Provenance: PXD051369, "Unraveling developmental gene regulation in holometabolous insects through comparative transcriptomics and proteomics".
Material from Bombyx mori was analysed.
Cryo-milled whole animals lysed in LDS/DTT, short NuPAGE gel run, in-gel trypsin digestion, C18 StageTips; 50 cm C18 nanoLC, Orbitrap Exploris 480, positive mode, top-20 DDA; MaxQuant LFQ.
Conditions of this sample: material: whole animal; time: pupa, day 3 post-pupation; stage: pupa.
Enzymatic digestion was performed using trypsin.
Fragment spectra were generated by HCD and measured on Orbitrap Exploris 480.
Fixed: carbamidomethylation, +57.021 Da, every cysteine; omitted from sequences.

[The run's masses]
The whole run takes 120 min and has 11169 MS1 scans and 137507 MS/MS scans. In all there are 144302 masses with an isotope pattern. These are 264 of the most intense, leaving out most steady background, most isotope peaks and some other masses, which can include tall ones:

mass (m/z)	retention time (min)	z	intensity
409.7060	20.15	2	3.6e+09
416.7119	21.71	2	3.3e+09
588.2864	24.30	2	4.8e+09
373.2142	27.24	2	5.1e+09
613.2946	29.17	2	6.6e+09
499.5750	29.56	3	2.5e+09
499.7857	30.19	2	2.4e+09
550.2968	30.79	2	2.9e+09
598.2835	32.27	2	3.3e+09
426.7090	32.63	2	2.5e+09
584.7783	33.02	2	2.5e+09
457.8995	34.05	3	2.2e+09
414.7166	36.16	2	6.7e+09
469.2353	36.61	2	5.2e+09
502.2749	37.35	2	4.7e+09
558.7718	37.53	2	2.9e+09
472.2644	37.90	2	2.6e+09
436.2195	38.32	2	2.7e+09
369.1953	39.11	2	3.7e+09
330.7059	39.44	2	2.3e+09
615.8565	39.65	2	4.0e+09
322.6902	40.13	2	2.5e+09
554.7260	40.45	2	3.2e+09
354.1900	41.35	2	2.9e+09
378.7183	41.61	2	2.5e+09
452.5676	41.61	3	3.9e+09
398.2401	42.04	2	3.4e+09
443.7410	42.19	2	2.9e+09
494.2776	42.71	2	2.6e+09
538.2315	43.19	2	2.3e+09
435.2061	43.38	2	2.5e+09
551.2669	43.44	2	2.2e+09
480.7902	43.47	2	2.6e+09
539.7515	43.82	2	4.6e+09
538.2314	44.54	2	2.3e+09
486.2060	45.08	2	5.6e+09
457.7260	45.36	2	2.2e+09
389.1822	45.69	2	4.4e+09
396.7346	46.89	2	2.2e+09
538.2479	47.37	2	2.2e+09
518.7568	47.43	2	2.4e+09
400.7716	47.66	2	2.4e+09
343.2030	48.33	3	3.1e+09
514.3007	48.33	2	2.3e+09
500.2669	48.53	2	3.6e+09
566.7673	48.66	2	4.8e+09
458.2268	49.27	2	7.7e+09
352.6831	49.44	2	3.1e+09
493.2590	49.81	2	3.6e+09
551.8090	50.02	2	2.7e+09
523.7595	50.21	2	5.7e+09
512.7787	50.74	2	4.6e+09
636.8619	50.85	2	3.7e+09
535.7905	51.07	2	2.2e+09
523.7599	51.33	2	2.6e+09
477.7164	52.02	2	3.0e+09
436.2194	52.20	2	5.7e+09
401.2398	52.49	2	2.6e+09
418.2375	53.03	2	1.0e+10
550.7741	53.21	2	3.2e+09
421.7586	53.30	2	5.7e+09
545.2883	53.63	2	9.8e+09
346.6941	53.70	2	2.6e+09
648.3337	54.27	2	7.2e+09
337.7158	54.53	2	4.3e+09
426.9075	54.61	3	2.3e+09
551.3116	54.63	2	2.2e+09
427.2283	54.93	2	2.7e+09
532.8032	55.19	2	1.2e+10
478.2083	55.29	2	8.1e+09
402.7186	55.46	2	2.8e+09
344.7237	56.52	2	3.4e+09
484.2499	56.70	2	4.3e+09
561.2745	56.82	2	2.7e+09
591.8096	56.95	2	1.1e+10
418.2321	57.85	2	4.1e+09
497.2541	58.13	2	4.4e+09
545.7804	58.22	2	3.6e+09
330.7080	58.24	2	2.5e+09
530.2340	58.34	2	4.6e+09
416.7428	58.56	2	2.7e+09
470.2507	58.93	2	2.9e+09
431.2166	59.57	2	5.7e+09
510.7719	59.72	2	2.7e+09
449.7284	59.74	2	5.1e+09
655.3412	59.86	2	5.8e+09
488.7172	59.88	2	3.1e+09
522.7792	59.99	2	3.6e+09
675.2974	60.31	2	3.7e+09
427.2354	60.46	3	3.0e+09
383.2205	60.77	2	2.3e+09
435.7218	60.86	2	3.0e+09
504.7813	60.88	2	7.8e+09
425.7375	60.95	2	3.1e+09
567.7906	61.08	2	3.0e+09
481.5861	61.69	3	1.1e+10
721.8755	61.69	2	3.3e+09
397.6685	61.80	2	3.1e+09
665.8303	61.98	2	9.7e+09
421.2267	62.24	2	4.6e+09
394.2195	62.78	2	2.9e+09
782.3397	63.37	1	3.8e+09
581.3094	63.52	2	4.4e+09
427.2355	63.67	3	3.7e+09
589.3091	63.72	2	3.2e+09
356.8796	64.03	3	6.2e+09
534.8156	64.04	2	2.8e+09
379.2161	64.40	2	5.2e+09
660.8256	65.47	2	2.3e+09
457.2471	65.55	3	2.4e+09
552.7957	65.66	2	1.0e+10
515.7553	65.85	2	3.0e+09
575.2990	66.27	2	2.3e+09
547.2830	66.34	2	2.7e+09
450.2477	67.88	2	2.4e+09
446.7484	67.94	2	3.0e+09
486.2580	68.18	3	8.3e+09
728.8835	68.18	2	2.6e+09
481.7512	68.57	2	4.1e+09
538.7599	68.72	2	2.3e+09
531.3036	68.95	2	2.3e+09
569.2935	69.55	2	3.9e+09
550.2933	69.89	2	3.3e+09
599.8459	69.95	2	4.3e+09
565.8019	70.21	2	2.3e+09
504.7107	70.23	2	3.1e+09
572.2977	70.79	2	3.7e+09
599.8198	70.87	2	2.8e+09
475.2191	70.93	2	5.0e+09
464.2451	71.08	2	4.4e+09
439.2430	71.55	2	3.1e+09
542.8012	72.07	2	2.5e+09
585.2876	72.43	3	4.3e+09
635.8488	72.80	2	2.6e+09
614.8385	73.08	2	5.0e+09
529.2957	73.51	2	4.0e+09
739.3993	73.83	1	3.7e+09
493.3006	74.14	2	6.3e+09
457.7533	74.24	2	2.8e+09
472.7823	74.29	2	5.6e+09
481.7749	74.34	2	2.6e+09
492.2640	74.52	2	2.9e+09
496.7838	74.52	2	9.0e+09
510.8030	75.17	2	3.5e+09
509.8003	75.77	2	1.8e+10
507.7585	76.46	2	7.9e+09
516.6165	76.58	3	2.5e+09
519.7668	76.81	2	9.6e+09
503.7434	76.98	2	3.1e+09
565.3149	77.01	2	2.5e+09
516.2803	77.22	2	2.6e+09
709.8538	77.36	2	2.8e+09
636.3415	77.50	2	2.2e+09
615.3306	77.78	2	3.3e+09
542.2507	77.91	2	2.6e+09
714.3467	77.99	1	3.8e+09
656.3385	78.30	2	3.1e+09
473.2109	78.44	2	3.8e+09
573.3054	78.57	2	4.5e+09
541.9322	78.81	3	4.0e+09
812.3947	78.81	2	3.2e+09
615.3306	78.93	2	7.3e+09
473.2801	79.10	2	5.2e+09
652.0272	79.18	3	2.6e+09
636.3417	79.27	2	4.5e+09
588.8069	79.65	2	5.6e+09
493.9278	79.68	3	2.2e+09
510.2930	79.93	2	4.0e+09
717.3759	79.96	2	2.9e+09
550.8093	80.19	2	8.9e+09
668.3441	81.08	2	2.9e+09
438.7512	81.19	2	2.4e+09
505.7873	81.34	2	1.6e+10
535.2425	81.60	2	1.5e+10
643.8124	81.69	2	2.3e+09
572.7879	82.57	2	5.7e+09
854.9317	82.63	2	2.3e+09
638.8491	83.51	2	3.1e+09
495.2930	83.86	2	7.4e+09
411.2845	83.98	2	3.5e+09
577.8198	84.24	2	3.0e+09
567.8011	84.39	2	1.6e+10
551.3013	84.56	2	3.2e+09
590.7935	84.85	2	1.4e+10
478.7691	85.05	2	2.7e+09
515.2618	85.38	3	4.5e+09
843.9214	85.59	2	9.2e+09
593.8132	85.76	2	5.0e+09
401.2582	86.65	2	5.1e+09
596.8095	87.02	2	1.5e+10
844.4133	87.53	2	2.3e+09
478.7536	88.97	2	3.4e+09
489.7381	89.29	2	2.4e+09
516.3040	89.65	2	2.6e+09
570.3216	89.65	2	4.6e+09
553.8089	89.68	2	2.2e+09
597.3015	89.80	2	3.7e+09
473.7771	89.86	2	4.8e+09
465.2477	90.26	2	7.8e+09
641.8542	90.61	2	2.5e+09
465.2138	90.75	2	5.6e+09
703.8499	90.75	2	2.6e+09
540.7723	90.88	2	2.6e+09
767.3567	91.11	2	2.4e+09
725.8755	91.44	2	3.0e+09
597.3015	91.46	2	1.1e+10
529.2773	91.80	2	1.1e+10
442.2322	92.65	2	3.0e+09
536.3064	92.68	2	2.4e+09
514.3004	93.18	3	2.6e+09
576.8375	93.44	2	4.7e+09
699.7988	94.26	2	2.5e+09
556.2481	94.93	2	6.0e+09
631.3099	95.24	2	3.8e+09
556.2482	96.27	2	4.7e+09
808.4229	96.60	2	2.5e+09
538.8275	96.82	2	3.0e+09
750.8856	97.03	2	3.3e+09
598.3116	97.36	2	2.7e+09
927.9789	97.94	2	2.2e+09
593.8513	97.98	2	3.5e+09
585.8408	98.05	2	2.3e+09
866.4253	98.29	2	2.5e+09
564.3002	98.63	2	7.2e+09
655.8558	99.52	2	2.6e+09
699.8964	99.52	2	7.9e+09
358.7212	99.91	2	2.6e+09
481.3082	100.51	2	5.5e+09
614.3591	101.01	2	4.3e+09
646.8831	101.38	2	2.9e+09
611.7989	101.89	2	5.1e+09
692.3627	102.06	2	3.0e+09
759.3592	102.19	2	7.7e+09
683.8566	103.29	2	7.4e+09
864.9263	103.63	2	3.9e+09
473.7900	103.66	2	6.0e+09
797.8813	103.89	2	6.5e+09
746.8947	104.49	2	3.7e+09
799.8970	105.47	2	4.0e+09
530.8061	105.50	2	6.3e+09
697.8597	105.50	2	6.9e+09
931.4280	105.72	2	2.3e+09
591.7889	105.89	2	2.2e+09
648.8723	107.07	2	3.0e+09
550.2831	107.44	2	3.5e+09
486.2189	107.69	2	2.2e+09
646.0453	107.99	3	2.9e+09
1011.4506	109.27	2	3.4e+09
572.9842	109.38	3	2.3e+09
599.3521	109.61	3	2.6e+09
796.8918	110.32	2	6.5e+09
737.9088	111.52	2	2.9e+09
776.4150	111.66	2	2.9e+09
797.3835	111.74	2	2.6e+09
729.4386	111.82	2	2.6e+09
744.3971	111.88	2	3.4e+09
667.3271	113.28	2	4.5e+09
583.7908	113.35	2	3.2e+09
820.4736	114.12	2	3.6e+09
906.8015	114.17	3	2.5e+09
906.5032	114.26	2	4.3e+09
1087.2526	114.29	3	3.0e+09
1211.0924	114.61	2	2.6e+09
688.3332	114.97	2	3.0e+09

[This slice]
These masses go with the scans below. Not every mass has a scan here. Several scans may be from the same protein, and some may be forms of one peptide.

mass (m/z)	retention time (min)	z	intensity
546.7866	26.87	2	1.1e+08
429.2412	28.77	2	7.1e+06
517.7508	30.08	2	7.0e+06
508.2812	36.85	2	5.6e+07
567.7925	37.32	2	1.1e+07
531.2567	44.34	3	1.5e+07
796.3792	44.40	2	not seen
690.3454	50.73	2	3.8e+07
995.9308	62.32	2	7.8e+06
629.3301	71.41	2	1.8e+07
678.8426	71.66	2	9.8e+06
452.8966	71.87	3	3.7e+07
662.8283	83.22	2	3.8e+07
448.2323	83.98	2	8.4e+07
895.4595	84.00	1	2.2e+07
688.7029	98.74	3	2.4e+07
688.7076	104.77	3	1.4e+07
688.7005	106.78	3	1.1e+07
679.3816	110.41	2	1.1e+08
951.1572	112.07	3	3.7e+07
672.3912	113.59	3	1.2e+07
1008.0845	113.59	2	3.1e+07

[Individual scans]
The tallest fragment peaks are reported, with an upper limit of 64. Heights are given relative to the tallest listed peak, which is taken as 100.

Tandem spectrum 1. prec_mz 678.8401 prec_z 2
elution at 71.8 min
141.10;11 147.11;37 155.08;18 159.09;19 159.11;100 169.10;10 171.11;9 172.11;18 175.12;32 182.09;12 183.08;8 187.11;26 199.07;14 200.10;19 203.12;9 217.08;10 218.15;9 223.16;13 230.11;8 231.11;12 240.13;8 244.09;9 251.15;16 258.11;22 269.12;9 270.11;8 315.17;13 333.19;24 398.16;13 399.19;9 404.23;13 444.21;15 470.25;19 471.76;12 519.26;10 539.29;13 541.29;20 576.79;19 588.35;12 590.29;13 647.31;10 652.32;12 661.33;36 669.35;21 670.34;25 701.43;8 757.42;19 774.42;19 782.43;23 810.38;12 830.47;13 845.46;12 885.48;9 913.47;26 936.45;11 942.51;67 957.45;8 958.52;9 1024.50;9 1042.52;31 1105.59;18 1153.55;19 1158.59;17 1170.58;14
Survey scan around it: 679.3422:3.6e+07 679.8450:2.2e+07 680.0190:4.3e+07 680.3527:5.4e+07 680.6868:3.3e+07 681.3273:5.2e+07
Peak identities:
147.11: y1
333.19: y2
470.25: y3
541.29: y4
669.35: y5
782.43: y6
913.47: y7
1042.52: y8
1170.58: y9
187.11: b2
315.17: b3
444.21: b4
1024.50: b9
652.32: y5-NH3
1153.55: y9-NH3
576.79: y9-H2O(2+)
169.10: b2-H2O
159.11: a2
172.11: int. QA-CO
200.10: int. QA
230.11: int. QE-CO
258.11: int. QE
159.09: W immonium
Peptide: SVQEMLQAHWK
Confidence: 0.99
Other contenders: n/a

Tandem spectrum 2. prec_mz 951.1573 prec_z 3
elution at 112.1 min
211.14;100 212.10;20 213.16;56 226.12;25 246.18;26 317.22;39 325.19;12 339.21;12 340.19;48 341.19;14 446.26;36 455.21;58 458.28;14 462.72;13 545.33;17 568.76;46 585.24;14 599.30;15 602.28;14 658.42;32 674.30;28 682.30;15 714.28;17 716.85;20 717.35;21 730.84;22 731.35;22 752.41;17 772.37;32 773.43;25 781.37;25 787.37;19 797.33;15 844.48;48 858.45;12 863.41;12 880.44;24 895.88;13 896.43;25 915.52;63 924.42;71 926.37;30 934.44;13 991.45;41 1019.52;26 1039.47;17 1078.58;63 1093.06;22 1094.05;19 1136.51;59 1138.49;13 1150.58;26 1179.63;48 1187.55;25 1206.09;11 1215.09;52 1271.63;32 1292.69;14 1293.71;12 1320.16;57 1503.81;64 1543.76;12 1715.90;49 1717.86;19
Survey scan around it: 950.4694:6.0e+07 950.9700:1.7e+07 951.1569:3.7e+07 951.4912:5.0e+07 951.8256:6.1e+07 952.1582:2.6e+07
Peak identities:
246.18: y2
317.22: y3
446.26: y4
545.33: y5
658.42: y6
844.48: y8
915.52: y9
1078.58: y10
1179.63: y11
1503.81: y14
752.41: y14(2+)
1715.90: y16
858.45: y16(2+)
1019.52: y20(2+)
1093.06: y21(2+)
1150.58: y22(2+)
1215.09: y23(2+)
1271.63: y24(2+)
1320.16: y25(2+)
880.44: y25(3+)
213.16: b2
1206.09: y23-H2O(2+)
211.14: int. PL
212.10: int. PN
325.19: int. PNL
340.19: int. PLE
455.21: int. PLED
602.28: int. PLEDF
Peptide: IVPLEDFGGAHPDPNLTYAADLVEAVK
Confidence: 0.99
Other contenders: n/a

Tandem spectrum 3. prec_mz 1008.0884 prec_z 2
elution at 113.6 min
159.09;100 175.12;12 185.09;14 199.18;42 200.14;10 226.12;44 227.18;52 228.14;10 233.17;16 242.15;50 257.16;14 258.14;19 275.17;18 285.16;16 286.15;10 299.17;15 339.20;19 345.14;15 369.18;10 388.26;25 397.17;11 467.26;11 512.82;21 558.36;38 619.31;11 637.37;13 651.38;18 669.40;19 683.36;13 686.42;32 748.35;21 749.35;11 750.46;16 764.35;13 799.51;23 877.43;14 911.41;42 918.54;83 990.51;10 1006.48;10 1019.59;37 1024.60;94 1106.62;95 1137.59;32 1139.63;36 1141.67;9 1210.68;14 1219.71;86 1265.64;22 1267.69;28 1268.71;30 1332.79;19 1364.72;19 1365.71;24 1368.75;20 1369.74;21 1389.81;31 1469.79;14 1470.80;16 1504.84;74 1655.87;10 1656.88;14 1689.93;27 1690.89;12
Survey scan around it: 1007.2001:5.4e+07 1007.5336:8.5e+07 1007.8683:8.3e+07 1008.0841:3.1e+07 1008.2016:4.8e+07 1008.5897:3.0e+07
Peak identities:
175.12: y1
651.38: y5
750.46: y6
918.54: y8
1019.59: y9
1106.62: y10
1219.71: y11
1332.79: y12
1389.81: y13
1504.84: y14
1689.93: y16
227.18: b2
199.18: a2
285.16: int. VGQ
Peptide: LIVGQN(+0.98)GILSTPAVSYIIR
Confidence: 0.90
Other contenders: n/a

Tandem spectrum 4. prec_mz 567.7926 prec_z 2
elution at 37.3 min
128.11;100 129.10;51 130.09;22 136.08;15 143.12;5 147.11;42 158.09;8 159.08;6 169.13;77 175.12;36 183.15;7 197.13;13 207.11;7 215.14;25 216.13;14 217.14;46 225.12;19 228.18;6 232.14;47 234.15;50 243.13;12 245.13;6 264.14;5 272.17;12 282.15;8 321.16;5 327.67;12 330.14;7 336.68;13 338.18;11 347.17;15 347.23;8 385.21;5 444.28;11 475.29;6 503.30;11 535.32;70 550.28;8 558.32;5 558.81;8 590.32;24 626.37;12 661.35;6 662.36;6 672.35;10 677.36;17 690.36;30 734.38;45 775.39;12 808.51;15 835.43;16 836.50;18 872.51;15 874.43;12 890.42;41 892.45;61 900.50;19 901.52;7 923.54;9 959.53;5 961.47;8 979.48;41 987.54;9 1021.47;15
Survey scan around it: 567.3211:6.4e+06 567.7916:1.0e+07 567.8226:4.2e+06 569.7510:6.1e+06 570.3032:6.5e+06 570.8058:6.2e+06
Peak identities:
175.12: y1
503.30: y5
590.32: y6
677.36: y7
734.38: y8
835.43: y9
892.45: y10
979.48: y11
243.13: b2
158.09: y1-NH3
874.43: y10-H2O
961.47: y11-H2O
225.12: b2-H2O
282.15: b3-H2O
128.11: a1
215.14: a2
Peptide: (+42.01)-LSGTGSSGATVR
Confidence: 0.80
Other contenders: n/a

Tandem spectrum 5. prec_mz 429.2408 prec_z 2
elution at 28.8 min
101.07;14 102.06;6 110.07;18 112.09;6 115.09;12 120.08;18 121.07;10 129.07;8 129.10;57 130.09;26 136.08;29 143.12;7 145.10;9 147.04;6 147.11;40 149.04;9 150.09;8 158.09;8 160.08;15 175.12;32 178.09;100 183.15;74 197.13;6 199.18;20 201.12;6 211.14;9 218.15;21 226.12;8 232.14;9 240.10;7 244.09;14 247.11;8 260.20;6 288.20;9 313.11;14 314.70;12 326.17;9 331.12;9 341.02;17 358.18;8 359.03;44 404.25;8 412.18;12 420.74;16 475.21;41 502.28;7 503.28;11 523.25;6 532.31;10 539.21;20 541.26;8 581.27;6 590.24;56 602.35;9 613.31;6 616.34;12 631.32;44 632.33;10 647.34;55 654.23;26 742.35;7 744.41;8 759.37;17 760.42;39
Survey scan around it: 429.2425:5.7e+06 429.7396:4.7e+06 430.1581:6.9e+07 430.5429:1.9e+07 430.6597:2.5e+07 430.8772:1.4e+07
Peak identities:
147.11: y1
218.15: y2
404.25: y4
532.31: y5
647.34: y6
760.42: y7
211.14: b2
326.17: b3
541.26: b5
129.10: y1-H2O
130.09: y1-NH3
201.12: y2-NH3
523.25: b5-H2O
183.15: a2
313.11: int. DQS-H2O
331.12: int. DQS
101.07: Q immonium
Peptide: PIDQSVAK
Confidence: 0.99
Other contenders: n/a

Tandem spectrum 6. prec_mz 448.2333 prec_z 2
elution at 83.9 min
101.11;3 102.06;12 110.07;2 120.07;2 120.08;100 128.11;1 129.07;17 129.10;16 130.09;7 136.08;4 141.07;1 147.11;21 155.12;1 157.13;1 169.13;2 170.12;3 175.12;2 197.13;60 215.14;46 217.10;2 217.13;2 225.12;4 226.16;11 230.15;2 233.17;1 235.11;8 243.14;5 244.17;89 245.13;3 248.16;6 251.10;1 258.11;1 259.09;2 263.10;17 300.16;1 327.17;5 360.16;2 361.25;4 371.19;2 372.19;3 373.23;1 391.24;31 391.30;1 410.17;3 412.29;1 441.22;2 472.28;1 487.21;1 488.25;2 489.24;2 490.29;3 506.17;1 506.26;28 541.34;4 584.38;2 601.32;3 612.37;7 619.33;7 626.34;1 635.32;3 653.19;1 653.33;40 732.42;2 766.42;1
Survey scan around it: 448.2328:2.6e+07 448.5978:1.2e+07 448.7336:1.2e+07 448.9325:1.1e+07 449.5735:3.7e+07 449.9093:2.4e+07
Peak identities:
147.11: y1
244.17: y2
391.24: y3
506.26: y4
653.33: y5
327.17: y5(2+)
243.14: b2
129.10: y1-H2O
130.09: y1-NH3
226.16: y2-H2O
373.23: y3-H2O
488.25: y4-H2O
489.24: y4-NH3
635.32: y5-H2O
225.12: b2-H2O
102.06: a1
215.14: a2
217.13: int. FP-CO
235.11: int. FD-CO
245.13: int. FP
263.10: int. FD
360.16: int. DFP
410.17: int. FDF
101.11: K immonium
120.08: F immonium
Peptide: EIFDFPK
Confidence: 0.99
Other contenders: n/a
Probably mixed in: KLLGEALEELTK [z=3] - y2 248.16, y3 361.25, b4 412.29, b5 541.34, b6 612.37, y5 619.33, y6 732.42

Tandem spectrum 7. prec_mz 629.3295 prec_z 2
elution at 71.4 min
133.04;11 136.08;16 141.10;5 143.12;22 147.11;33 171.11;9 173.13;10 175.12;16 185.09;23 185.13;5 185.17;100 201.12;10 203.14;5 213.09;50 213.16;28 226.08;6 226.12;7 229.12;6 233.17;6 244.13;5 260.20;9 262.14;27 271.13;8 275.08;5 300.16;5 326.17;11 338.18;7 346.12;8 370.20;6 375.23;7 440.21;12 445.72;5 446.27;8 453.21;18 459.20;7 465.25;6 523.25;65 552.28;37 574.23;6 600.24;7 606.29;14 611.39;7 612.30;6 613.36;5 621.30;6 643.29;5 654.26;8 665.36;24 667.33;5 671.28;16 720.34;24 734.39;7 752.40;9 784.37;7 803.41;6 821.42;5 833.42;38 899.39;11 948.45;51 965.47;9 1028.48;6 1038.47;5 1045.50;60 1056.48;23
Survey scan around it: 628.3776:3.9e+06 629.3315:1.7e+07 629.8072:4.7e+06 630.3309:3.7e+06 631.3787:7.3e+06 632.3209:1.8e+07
Peak identities:
147.11: y1
262.14: y2
375.23: y3
606.29: y5
720.34: y6
833.42: y7
948.45: y8
1045.50: y9
523.25: y9(2+)
213.16: b2
244.13: y2-H2O
1028.48: y9-NH3
185.17: a2
185.09: int. PD-CO
185.13: int. AI
213.09: int. PD
229.12: int. DL
275.08: int. NC
300.16: int. AID
326.17: int. PDL
346.12: int. NCA
440.21: int. PDLN
459.20: int. LNCA
600.24: int. PDLNC
671.28: int. PDLNCA
133.04: C(cam) immonium
Peptide: IVPDLNCAIDK
Confidence: 0.99
Other contenders: n/a
Probably mixed in: SIHDVISSCGIA [z=2] - b2 201.12, y2 203.14, b3 338.18, b4 453.21, b5 552.28, b6 665.36, b7 752.40, b10 1056.48

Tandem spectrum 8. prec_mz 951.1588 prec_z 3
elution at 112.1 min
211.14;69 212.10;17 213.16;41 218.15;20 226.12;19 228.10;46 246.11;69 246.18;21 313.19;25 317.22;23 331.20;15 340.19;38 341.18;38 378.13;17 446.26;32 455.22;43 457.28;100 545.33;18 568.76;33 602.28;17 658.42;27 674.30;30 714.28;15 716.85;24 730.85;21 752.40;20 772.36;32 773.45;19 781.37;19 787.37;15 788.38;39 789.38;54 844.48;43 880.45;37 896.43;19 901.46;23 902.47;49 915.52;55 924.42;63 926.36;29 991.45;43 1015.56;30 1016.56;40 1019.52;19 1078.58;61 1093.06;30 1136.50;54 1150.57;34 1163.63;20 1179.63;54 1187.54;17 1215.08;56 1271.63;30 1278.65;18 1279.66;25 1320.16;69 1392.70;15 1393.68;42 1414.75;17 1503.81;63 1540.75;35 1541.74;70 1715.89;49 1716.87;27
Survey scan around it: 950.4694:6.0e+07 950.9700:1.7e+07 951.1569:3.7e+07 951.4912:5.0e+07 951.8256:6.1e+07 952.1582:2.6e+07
The same precursor as scan 2 and at about the same time. Recurring here: scan 2's y16, y20(2+), y21(2+), y22(2+), y23(2+), y24(2+), y25(2+) and y25(3+).
Peak identities:
246.18: y2
317.22: y3
446.26: y4
545.33: y5
658.42: y6
773.45: y7
844.48: y8
915.52: y9
1078.58: y10
1179.63: y11
1503.81: y14
752.40: y14(2+)
1715.89: y16
1019.52: y20(2+)
1093.06: y21(2+)
1150.57: y22(2+)
1215.08: y23(2+)
1271.63: y24(2+)
1320.16: y25(2+)
880.45: y25(3+)
213.16: b2
1541.74: b15-H2O
340.19: int. PLE
455.22: int. PLED
602.28: int. PLEDF
Peptide: IVPLEDFGGAHPDPNLTYAADLVEAVK
Confidence: 0.99
Other contenders: n/a

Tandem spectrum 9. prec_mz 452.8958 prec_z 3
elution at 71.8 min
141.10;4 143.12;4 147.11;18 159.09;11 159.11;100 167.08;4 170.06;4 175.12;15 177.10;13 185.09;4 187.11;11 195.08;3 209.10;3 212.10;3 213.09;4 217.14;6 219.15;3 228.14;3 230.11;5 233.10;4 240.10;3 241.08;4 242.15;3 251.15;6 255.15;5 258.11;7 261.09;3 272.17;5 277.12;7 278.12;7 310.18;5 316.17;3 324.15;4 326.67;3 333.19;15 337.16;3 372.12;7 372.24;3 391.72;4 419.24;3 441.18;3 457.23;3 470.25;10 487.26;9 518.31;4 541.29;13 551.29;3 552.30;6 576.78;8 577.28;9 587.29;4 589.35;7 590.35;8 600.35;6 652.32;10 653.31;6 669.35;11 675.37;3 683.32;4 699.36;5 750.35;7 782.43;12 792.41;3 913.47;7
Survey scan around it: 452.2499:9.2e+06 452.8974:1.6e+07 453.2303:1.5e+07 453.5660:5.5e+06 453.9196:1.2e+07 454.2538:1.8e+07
The same neutral mass as scan 1, in a different charge state and at about the same time. Shared peaks include that scan's b2, y1, y2, y3, y4, y5, y6 and y7.
Peak identities:
147.11: y1
333.19: y2
470.25: y3
541.29: y4
669.35: y5
782.43: y6
391.72: y6(2+)
913.47: y7
187.11: b2
316.17: y2-NH3
652.32: y5-NH3
326.67: y5-NH3(2+)
576.78: y9-H2O(2+)
577.28: y9-NH3(2+)
159.11: a2
209.10: int. AH
228.14: int. VQ
230.11: int. QE-CO
233.10: int. EM-CO
240.10: int. QE-H2O
242.15: int. LQ
258.11: int. QE
261.09: int. EM
324.15: int. HW
337.16: int. QAH
159.09: W immonium
Peptide: SVQEMLQAHWK
Confidence: 0.99
Other contenders: n/a

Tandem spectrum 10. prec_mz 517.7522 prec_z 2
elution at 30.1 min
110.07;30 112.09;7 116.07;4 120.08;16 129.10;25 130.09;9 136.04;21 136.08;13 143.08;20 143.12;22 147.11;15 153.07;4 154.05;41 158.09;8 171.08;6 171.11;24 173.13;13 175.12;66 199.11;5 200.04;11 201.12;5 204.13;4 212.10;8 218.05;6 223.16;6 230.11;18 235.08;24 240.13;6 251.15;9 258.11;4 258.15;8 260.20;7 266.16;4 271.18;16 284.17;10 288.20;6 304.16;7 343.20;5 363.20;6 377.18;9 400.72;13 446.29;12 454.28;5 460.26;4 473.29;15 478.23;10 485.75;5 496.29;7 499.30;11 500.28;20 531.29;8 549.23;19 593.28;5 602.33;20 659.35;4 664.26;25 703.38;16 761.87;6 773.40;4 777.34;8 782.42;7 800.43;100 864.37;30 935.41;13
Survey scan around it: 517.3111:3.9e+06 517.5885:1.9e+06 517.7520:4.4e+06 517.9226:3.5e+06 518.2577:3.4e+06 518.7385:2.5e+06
Peak identities:
175.12: y1
531.29: y5
602.33: y6
703.38: y7
800.43: y8
400.72: y8(2+)
235.08: b2
158.09: y1-NH3
782.42: y8-H2O
171.08: b2-CH4SO
485.75: prec-CH4SO(2+)
112.09: R-NH3 immonium
Peptide: SM(+15.99)PTAAAVDR
Confidence: 0.99
Other contenders: n/a
Probably mixed in: VASLDGDSDR [z=2] - b2 171.11, b3 258.15, y3 377.18, y5 549.23, y6 664.26, y7 777.34, y8 864.37, y9 935.41

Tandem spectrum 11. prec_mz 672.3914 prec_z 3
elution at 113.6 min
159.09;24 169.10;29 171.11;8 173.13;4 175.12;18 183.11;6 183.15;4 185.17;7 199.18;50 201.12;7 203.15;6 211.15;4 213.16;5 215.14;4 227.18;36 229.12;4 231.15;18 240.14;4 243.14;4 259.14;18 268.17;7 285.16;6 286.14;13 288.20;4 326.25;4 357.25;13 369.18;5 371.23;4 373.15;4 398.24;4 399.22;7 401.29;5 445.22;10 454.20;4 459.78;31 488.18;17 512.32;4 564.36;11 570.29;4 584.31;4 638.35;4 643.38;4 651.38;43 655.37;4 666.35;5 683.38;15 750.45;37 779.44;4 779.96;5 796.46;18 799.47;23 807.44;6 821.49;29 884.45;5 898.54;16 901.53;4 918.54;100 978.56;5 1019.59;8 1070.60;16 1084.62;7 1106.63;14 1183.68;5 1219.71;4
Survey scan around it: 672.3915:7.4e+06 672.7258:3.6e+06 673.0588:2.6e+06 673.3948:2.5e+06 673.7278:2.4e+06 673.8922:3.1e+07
Same neutral mass as scan 3, at another charge and at about the same time. Shared peaks include that scan's b2, y1, y5, y6, y8, y9, y10 and y11.
Peak identities:
175.12: y1
288.20: y2
401.29: y3
564.36: y4
651.38: y5
750.45: y6
821.49: y7
918.54: y8
459.78: y8(2+)
1019.59: y9
1106.63: y10
1219.71: y11
227.18: b2
326.25: b3
683.38: b7
796.46: b8
666.35: b7-NH3
978.56: b10-H2O
199.18: a2
169.10: int. PA
171.11: int. GI
173.13: int. LS-CO
183.11: int. LS-H2O
185.17: int. IV-CO
201.12: int. LS
213.16: int. IV
268.17: int. PAV
285.16: int. VGQ
286.14: int. N(+0.98)GI
371.23: int. GILS
398.24: int. IVGQ
399.22: int. N(+0.98)GIL
Peptide: LIVGQN(+0.98)GILSTPAVSYIIR
Confidence: 0.85
Other contenders: LIVGQ(+0.98)NGILSTPAVSYIIR - 0.10
Too few site-determining ions to place the modification firmly.

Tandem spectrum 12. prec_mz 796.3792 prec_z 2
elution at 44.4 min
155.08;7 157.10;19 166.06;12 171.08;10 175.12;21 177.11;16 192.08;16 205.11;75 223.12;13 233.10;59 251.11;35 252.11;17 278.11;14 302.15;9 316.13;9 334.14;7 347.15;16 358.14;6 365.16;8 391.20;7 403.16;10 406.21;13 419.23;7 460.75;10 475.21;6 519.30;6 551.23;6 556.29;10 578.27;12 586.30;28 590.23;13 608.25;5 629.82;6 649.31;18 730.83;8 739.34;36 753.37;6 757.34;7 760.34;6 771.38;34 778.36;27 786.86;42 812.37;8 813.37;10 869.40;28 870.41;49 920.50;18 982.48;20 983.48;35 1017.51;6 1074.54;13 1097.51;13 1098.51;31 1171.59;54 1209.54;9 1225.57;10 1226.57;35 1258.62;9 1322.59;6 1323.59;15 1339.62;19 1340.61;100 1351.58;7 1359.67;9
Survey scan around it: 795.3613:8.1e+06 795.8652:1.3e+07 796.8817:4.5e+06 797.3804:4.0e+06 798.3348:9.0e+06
Peak identities:
419.23: y5
556.29: y6
771.38: y9
1017.51: y11
1074.54: y12
1171.59: y13
586.30: y13(2+)
1258.62: y14
629.82: y14(2+)
1359.67: y15
334.14: b3
753.37: y9-H2O
316.13: b3-H2O
403.16: b4-H2O
578.27: b12-H2O(2+)
Peptide: TMTSPGFVGSAHSAGGK
Confidence: 0.99
Other contenders: n/a

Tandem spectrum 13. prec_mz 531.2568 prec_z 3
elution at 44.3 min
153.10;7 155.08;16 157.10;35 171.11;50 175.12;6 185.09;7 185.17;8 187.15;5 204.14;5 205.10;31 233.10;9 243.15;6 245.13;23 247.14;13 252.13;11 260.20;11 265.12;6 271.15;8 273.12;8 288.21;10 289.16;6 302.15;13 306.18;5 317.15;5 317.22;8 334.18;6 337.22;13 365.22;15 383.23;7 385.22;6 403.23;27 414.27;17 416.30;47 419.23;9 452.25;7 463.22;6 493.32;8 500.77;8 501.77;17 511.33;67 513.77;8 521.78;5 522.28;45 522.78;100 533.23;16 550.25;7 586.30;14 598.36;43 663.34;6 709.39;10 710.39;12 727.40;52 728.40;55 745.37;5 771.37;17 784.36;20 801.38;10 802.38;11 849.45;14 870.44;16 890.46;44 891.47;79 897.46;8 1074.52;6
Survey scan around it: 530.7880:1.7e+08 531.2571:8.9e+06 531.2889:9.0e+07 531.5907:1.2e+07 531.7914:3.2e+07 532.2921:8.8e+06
The same neutral mass as scan 12, at another charge and at about the same time. The peaks in common include scan 12's y5, y9, y12 and y13(2+).
Peak identities:
204.14: y2
419.23: y5
771.37: y9
870.44: y10
1074.52: y12
586.30: y13(2+)
233.10: b2
205.10: a2
Peptide: TMTSPGFVGSAHSAGGK
Confidence: 0.90
Other contenders: n/a

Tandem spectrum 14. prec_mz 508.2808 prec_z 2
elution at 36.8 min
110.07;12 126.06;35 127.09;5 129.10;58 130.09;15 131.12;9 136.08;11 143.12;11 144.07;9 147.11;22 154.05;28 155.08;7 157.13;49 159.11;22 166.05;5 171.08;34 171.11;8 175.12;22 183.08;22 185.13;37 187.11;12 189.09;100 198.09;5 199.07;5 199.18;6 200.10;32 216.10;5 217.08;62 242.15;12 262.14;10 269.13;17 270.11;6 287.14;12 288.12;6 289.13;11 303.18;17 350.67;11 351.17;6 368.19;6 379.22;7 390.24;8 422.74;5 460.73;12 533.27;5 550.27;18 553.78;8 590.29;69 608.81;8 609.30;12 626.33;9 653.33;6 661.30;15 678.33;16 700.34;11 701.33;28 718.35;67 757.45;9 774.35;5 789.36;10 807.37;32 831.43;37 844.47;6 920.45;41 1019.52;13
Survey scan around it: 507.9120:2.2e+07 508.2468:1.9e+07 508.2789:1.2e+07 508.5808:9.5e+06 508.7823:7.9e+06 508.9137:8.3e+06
Peak identities:
175.12: y1
303.18: y2
533.27: y4
590.29: y5
718.35: y6
831.43: y7
185.13: b2
287.14: y5-NH3(2+)
700.34: y6-H2O
701.33: y6-NH3
350.67: y6-H2O(2+)
157.13: a2
Peptide: ALIQGTEQR
Confidence: 0.99
Other contenders: n/a
Probably mixed in: SEAQSVLEQCKDK [z=3] - y1 147.11, b2 217.08, y2 262.14, y3 390.24, y4 550.27, y5 678.33, y6 807.37, y7 920.45, y8 1019.52

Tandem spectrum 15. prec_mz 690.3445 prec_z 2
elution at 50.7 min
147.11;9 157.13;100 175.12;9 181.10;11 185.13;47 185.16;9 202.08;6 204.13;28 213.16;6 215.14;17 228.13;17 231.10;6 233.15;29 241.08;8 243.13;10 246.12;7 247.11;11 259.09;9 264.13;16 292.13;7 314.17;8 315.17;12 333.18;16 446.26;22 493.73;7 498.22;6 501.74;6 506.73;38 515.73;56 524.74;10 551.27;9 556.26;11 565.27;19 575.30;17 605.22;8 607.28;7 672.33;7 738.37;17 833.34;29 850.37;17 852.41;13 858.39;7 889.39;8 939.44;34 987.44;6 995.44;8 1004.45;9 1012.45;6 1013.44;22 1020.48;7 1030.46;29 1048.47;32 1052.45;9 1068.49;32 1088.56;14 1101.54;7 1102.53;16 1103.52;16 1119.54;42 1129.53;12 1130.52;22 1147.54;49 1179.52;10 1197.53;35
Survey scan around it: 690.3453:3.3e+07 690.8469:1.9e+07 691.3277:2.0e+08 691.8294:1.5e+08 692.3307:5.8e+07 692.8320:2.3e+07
Peak identities:
233.15: y2
1088.56: y10
292.13: b2
850.37: b7
1048.47: b9
524.74: b9(2+)
1147.54: b10
215.14: y2-H2O
833.34: b7-NH3
1030.46: b9-H2O
515.73: b9-H2O(2+)
1129.53: b10-H2O
1130.52: b10-NH3
565.27: b10-H2O(2+)
264.13: a2
1020.48: a9
1119.54: a10
Peptide: QYTGRDEPTVIT
Confidence: 0.70
Other contenders: n/a
Probably mixed in: ALEESNYELEGK [z=2] - y1 147.11, b2 185.13, y2 204.13, b3 314.17, y3 333.18, y4 446.26, y5 575.30, y6 738.37, y7 852.41, y8 939.44, y9 1068.49, y10 1197.53

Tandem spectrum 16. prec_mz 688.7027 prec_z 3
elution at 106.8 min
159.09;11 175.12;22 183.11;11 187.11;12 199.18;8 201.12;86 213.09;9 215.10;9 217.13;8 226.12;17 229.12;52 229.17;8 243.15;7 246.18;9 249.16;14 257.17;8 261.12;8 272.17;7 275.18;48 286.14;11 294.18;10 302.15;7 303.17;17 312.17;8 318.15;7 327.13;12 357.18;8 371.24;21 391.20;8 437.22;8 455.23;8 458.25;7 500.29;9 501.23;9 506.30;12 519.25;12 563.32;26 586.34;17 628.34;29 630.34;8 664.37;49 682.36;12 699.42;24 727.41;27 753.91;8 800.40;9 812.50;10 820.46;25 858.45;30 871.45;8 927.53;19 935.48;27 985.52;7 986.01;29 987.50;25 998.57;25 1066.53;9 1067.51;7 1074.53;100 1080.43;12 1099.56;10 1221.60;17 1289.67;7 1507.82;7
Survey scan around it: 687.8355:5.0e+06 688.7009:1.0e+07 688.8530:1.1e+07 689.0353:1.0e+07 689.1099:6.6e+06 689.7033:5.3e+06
Peak identities:
246.18: y2
506.30: y4
563.32: y5
664.37: y6
820.46: y8
935.48: y9
1066.53: y10
586.34: b5
699.42: b6
812.50: b7
927.53: b8
998.57: b9
Peptide: KPFNVLIDAMN(+0.98)GVTGPYVK
Confidence: 0.99
Other contenders: n/a

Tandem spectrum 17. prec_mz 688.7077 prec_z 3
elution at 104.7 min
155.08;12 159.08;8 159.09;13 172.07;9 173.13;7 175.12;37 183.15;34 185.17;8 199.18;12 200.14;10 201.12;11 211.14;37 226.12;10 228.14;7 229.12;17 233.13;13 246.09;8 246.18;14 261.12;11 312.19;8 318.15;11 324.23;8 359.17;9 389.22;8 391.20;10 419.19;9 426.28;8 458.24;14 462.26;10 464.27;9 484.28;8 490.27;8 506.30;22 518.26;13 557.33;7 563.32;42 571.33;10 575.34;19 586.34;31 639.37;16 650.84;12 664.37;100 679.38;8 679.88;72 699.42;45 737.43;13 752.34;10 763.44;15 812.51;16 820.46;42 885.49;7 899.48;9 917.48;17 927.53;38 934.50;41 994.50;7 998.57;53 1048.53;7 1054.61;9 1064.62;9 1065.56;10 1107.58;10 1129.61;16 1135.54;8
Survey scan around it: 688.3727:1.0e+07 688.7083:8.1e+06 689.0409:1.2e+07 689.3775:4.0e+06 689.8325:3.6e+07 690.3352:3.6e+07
Peak identities:
246.18: y2
506.30: y4
563.32: y5
664.37: y6
763.44: y7
820.46: y8
934.50: y9
586.34: b5
699.42: b6
812.51: b7
927.53: b8
464.27: b8(2+)
998.57: b9
1129.61: b10
650.84: b12(2+)
917.48: y9-NH3
1048.53: y10-NH3
155.08: int. GP
159.08: int. TG
172.07: int. NG
173.13: int. VT-CO
201.12: int. VT
229.12: int. ID
233.13: int. PY-CO
246.09: int. MN
261.12: int. PY
318.15: int. GPY
359.17: int. PFN
458.24: int. PFNV
571.33: int. PFNVL
Peptide: KPFNVLIDAMNGVTGPYVK picked at isotope +1
Confidence: 0.99
Other contenders: n/a

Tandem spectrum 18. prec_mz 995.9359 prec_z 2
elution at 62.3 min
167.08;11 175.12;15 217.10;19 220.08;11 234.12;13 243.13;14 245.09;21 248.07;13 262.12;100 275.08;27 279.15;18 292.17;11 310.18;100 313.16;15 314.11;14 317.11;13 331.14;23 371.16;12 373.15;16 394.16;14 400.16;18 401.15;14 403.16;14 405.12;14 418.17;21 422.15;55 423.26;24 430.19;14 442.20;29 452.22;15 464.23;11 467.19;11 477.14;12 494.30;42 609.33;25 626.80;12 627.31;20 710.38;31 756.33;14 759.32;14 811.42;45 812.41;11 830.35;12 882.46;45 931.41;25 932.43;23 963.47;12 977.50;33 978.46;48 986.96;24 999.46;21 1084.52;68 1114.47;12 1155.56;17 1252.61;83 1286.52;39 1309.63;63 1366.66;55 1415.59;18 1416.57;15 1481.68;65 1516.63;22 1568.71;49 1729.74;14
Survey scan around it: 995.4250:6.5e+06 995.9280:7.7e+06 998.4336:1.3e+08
Peak identities:
310.18: y2
423.26: y3
494.30: y4
609.33: y5
710.38: y6
811.42: y7
882.46: y8
1084.52: y10
1155.56: y11
1252.61: y12
626.80: y12(2+)
1309.63: y13
1366.66: y14
1481.68: y15
1568.71: y16
262.12: b2
422.15: b3
292.17: y2-H2O
245.09: b2-NH3
405.12: b3-NH3
234.12: a2
394.16: a3
220.08: int. CS-CO
248.07: int. CS
275.08: int. NC
317.11: int. SN(+0.98)GG
371.16: int. PASD
442.20: int. PASDA
627.31: y12(2+)+i
Peptide: FNCSN(+0.98)GGPASDATTDAIYK picked at isotope +1
Confidence: 0.90
Other contenders: n/a

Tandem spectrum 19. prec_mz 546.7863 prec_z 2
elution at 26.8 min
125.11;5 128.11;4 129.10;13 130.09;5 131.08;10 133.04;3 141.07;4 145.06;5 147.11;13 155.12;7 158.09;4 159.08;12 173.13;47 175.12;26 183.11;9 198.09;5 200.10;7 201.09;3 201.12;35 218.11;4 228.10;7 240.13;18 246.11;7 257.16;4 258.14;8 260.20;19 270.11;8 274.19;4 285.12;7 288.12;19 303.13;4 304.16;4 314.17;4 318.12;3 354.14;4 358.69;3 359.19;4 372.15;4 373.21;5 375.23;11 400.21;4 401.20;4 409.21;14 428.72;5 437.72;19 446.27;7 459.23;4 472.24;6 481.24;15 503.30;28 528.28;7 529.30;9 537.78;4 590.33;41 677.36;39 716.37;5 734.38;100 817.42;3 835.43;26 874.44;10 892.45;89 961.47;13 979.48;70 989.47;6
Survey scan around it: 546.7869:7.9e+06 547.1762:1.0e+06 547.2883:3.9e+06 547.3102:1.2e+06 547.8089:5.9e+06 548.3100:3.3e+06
Peak identities:
175.12: y1
274.19: y2
446.27: y4
503.30: y5
590.33: y6
677.36: y7
734.38: y8
835.43: y9
892.45: y10
979.48: y11
201.12: b2
258.14: b3
359.19: b4
158.09: y1-NH3
716.37: y8-H2O
358.69: y8-H2O(2+)
817.42: y9-H2O
409.21: y9-H2O(2+)
874.44: y10-H2O
437.72: y10-H2O(2+)
961.47: y11-H2O
481.24: y11-H2O(2+)
183.11: b2-H2O
240.13: b3-H2O
173.13: a2
537.78: prec-H2O(2+)
131.08: int. GT-CO
141.07: int. GT-H2O
145.06: int. SG
159.08: int. GT
228.10: int. SGT-H2O
246.11: int. SGT
303.13: int. SGTG
Peptide: LSGTGSSGATVR
Confidence: 0.99
Other contenders: n/a

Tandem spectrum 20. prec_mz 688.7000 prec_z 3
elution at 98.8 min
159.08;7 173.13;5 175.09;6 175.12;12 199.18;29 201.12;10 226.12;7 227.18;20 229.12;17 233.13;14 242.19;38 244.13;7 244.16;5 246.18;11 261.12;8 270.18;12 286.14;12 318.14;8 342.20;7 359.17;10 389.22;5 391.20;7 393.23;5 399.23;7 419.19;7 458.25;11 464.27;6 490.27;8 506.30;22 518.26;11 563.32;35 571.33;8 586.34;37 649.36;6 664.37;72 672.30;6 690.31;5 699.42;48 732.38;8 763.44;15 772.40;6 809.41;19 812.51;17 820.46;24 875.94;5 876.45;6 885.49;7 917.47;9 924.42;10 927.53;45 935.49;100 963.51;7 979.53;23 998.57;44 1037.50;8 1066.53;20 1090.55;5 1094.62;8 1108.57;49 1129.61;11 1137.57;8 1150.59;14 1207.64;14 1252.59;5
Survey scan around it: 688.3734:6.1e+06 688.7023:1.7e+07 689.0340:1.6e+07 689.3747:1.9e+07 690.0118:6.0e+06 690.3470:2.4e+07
Same precursor as scan 16, but 8 min earlier. Recurring here: scan 16's b9, y2, y4, y5, y6, y8, y9 and y10.
Peak identities:
246.18: y2
506.30: y4
563.32: y5
664.37: y6
763.44: y7
820.46: y8
935.49: y9
1066.53: y10
1137.57: y11
1252.59: y12
586.34: b5
699.42: b6
812.51: b7
927.53: b8
464.27: b8(2+)
998.57: b9
1129.61: b10
917.47: y9-H2O
173.13: int. VT-CO
199.18: int. LI-CO
201.12: int. VT
227.18: int. LI
229.12: int. ID
318.14: int. GPY
342.20: int. LID
419.19: int. TGPY
458.25: int. PFNV
571.33: int. PFNVL
Peptide: KPFNVLIDAMN(+0.98)GVTGPYVK
Confidence: 0.99
Other contenders: n/a

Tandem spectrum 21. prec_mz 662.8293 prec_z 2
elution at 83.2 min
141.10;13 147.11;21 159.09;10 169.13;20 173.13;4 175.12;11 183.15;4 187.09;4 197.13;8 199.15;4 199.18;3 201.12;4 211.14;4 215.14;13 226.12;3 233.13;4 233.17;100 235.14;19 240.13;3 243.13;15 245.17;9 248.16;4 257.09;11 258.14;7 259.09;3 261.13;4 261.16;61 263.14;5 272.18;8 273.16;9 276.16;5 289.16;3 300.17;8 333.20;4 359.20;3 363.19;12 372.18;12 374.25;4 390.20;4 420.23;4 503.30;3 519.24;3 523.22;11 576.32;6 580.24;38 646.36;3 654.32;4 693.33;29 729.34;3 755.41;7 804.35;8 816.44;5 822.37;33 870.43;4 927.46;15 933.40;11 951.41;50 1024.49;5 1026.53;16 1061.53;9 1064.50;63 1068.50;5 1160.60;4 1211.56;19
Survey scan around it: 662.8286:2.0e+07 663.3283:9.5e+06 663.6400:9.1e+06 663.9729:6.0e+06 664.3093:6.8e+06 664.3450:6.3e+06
Peak identities:
147.11: y1
363.19: y3
523.22: y4
580.24: y5
693.33: y6
822.37: y7
951.41: y8
1064.50: y9
1211.56: y10
261.16: b2
374.25: b3
258.14: y2-H2O
804.35: y7-H2O
933.40: y8-H2O
233.17: a2
215.14: int. LE-CO
243.13: int. LE
259.09: int. EE
372.18: int. LEE
390.20: int. FLE
Peptide: IFLEELGCSEK
Confidence: 0.99
Other contenders: n/a

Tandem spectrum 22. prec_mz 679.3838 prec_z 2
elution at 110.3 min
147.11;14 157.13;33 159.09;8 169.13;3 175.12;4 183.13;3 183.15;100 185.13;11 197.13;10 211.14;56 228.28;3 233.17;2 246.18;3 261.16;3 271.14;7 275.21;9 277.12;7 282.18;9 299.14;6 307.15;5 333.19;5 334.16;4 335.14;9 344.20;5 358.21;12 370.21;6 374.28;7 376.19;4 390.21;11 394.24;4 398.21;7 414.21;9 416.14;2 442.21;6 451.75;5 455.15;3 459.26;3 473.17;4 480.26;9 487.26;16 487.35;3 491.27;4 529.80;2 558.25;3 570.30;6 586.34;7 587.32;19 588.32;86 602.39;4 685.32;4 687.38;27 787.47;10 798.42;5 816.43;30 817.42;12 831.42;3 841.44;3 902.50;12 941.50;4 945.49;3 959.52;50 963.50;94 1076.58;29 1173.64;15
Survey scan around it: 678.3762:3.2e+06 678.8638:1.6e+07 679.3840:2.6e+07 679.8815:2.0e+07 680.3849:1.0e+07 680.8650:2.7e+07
Peak identities:
147.11: y1
333.19: y2
390.21: y3
491.27: y4
588.32: y5
687.38: y6
344.20: y6(2+)
816.43: y7
963.50: y8
1076.58: y9
1173.64: y10
587.32: y10(2+)
185.13: b2
282.18: b3
570.30: y5-H2O
798.42: y7-H2O
945.49: y8-H2O
157.13: a2
169.13: int. VP-CO
183.15: int. LP-CO
197.13: int. VP
211.14: int. LP
233.17: int. LF-CO
261.16: int. LF
277.12: int. FE
358.21: int. PLF
376.19: int. FEV
442.21: int. PTGW
487.26: int. PLFE
159.09: W immonium
Peptide: ALPLFEVPTGWK
Confidence: 0.99
Other contenders: n/a

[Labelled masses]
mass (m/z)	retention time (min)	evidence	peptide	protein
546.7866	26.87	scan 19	LSGTGSSGATVR	phosphoglucomutase (alpha-D-glucose-1,6-bisphosphate-dependent) (A0A8R2ANZ7)
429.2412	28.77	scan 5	PIDQSVAK	phosphoglucomutase (alpha-D-glucose-1,6-bisphosphate-dependent) (A0A8R2ANZ7)
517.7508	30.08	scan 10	SM(+15.99)PTAAAVDR	phosphoglucomutase (alpha-D-glucose-1,6-bisphosphate-dependent) (A0A8R2ANZ7)
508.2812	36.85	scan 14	ALIQGTEQR	phosphoglucomutase (alpha-D-glucose-1,6-bisphosphate-dependent) (A0A8R2ANZ7)
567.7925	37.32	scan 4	(+42.01)-LSGTGSSGATVR (uncertain)	phosphoglucomutase (alpha-D-glucose-1,6-bisphosphate-dependent) (A0A8R2ANZ7), if the peptide is right
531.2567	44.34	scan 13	TMTSPGFVGSAHSAGGK	phosphoglucomutase (alpha-D-glucose-1,6-bisphosphate-dependent) (A0A8R2ANZ7)
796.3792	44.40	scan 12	TMTSPGFVGSAHSAGGK	phosphoglucomutase (alpha-D-glucose-1,6-bisphosphate-dependent) (A0A8R2ANZ7)
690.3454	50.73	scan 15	QYTGRDEPTVIT (uncertain)	phosphoglucomutase (alpha-D-glucose-1,6-bisphosphate-dependent) (A0A8R2ANZ7), if the peptide is right
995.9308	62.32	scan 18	FNCSN(+0.98)GGPASDATTDAIYK picked at isotope +1	phosphoglucomutase (alpha-D-glucose-1,6-bisphosphate-dependent) (A0A8R2ANZ7)
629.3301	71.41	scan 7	IVPDLNCAIDK	phosphoglucomutase (alpha-D-glucose-1,6-bisphosphate-dependent) (A0A8R2ANZ7)
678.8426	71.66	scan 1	SVQEMLQAHWK	phosphoglucomutase (alpha-D-glucose-1,6-bisphosphate-dependent) (A0A8R2ANZ7)
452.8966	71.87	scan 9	SVQEMLQAHWK	phosphoglucomutase (alpha-D-glucose-1,6-bisphosphate-dependent) (A0A8R2ANZ7)
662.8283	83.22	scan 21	IFLEELGCSEK	phosphoglucomutase (alpha-D-glucose-1,6-bisphosphate-dependent) (A0A8R2ANZ7)
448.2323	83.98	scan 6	EIFDFPK	phosphoglucomutase (alpha-D-glucose-1,6-bisphosphate-dependent) (A0A8R2ANZ7)
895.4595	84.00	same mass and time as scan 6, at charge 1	EIFDFPK	phosphoglucomutase (alpha-D-glucose-1,6-bisphosphate-dependent) (A0A8R2ANZ7)
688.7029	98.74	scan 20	KPFNVLIDAMN(+0.98)GVTGPYVK	phosphoglucomutase (alpha-D-glucose-1,6-bisphosphate-dependent) (A0A8R2ANZ7)
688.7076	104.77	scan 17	KPFNVLIDAMNGVTGPYVK picked at isotope +1	phosphoglucomutase (alpha-D-glucose-1,6-bisphosphate-dependent) (A0A8R2ANZ7)
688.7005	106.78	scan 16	KPFNVLIDAMN(+0.98)GVTGPYVK	phosphoglucomutase (alpha-D-glucose-1,6-bisphosphate-dependent) (A0A8R2ANZ7)
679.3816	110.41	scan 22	ALPLFEVPTGWK	phosphoglucomutase (alpha-D-glucose-1,6-bisphosphate-dependent) (A0A8R2ANZ7)
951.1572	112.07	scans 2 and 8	IVPLEDFGGAHPDPNLTYAADLVEAVK	phosphoglucomutase (alpha-D-glucose-1,6-bisphosphate-dependent) (A0A8R2ANZ7)
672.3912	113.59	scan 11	LIVGQN(+0.98)GILSTPAVSYIIR (site uncertain)	phosphoglucomutase (alpha-D-glucose-1,6-bisphosphate-dependent) (A0A8R2ANZ7)
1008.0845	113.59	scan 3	LIVGQN(+0.98)GILSTPAVSYIIR	phosphoglucomutase (alpha-D-glucose-1,6-bisphosphate-dependent) (A0A8R2ANZ7)

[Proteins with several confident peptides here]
- Scans 1, 2, 3, 5, 6, 7, 8, 9, 10, 11, 12, 13, 14, 16, 17, 18, 19, 20, 21 and 22: 14 peptides of phosphoglucomutase (alpha-D-glucose-1,6-bisphosphate-dependent) (A0A8R2ANZ7). These scans cover residues 84-102, 129-147, 157-167, 197-203, 206-233, 235-245, 250-276, 333-342, 348-359, 407-417, 447-463, 478-485 and 503-514 of its 559 residues. Scans 4 and 15 may belong here too.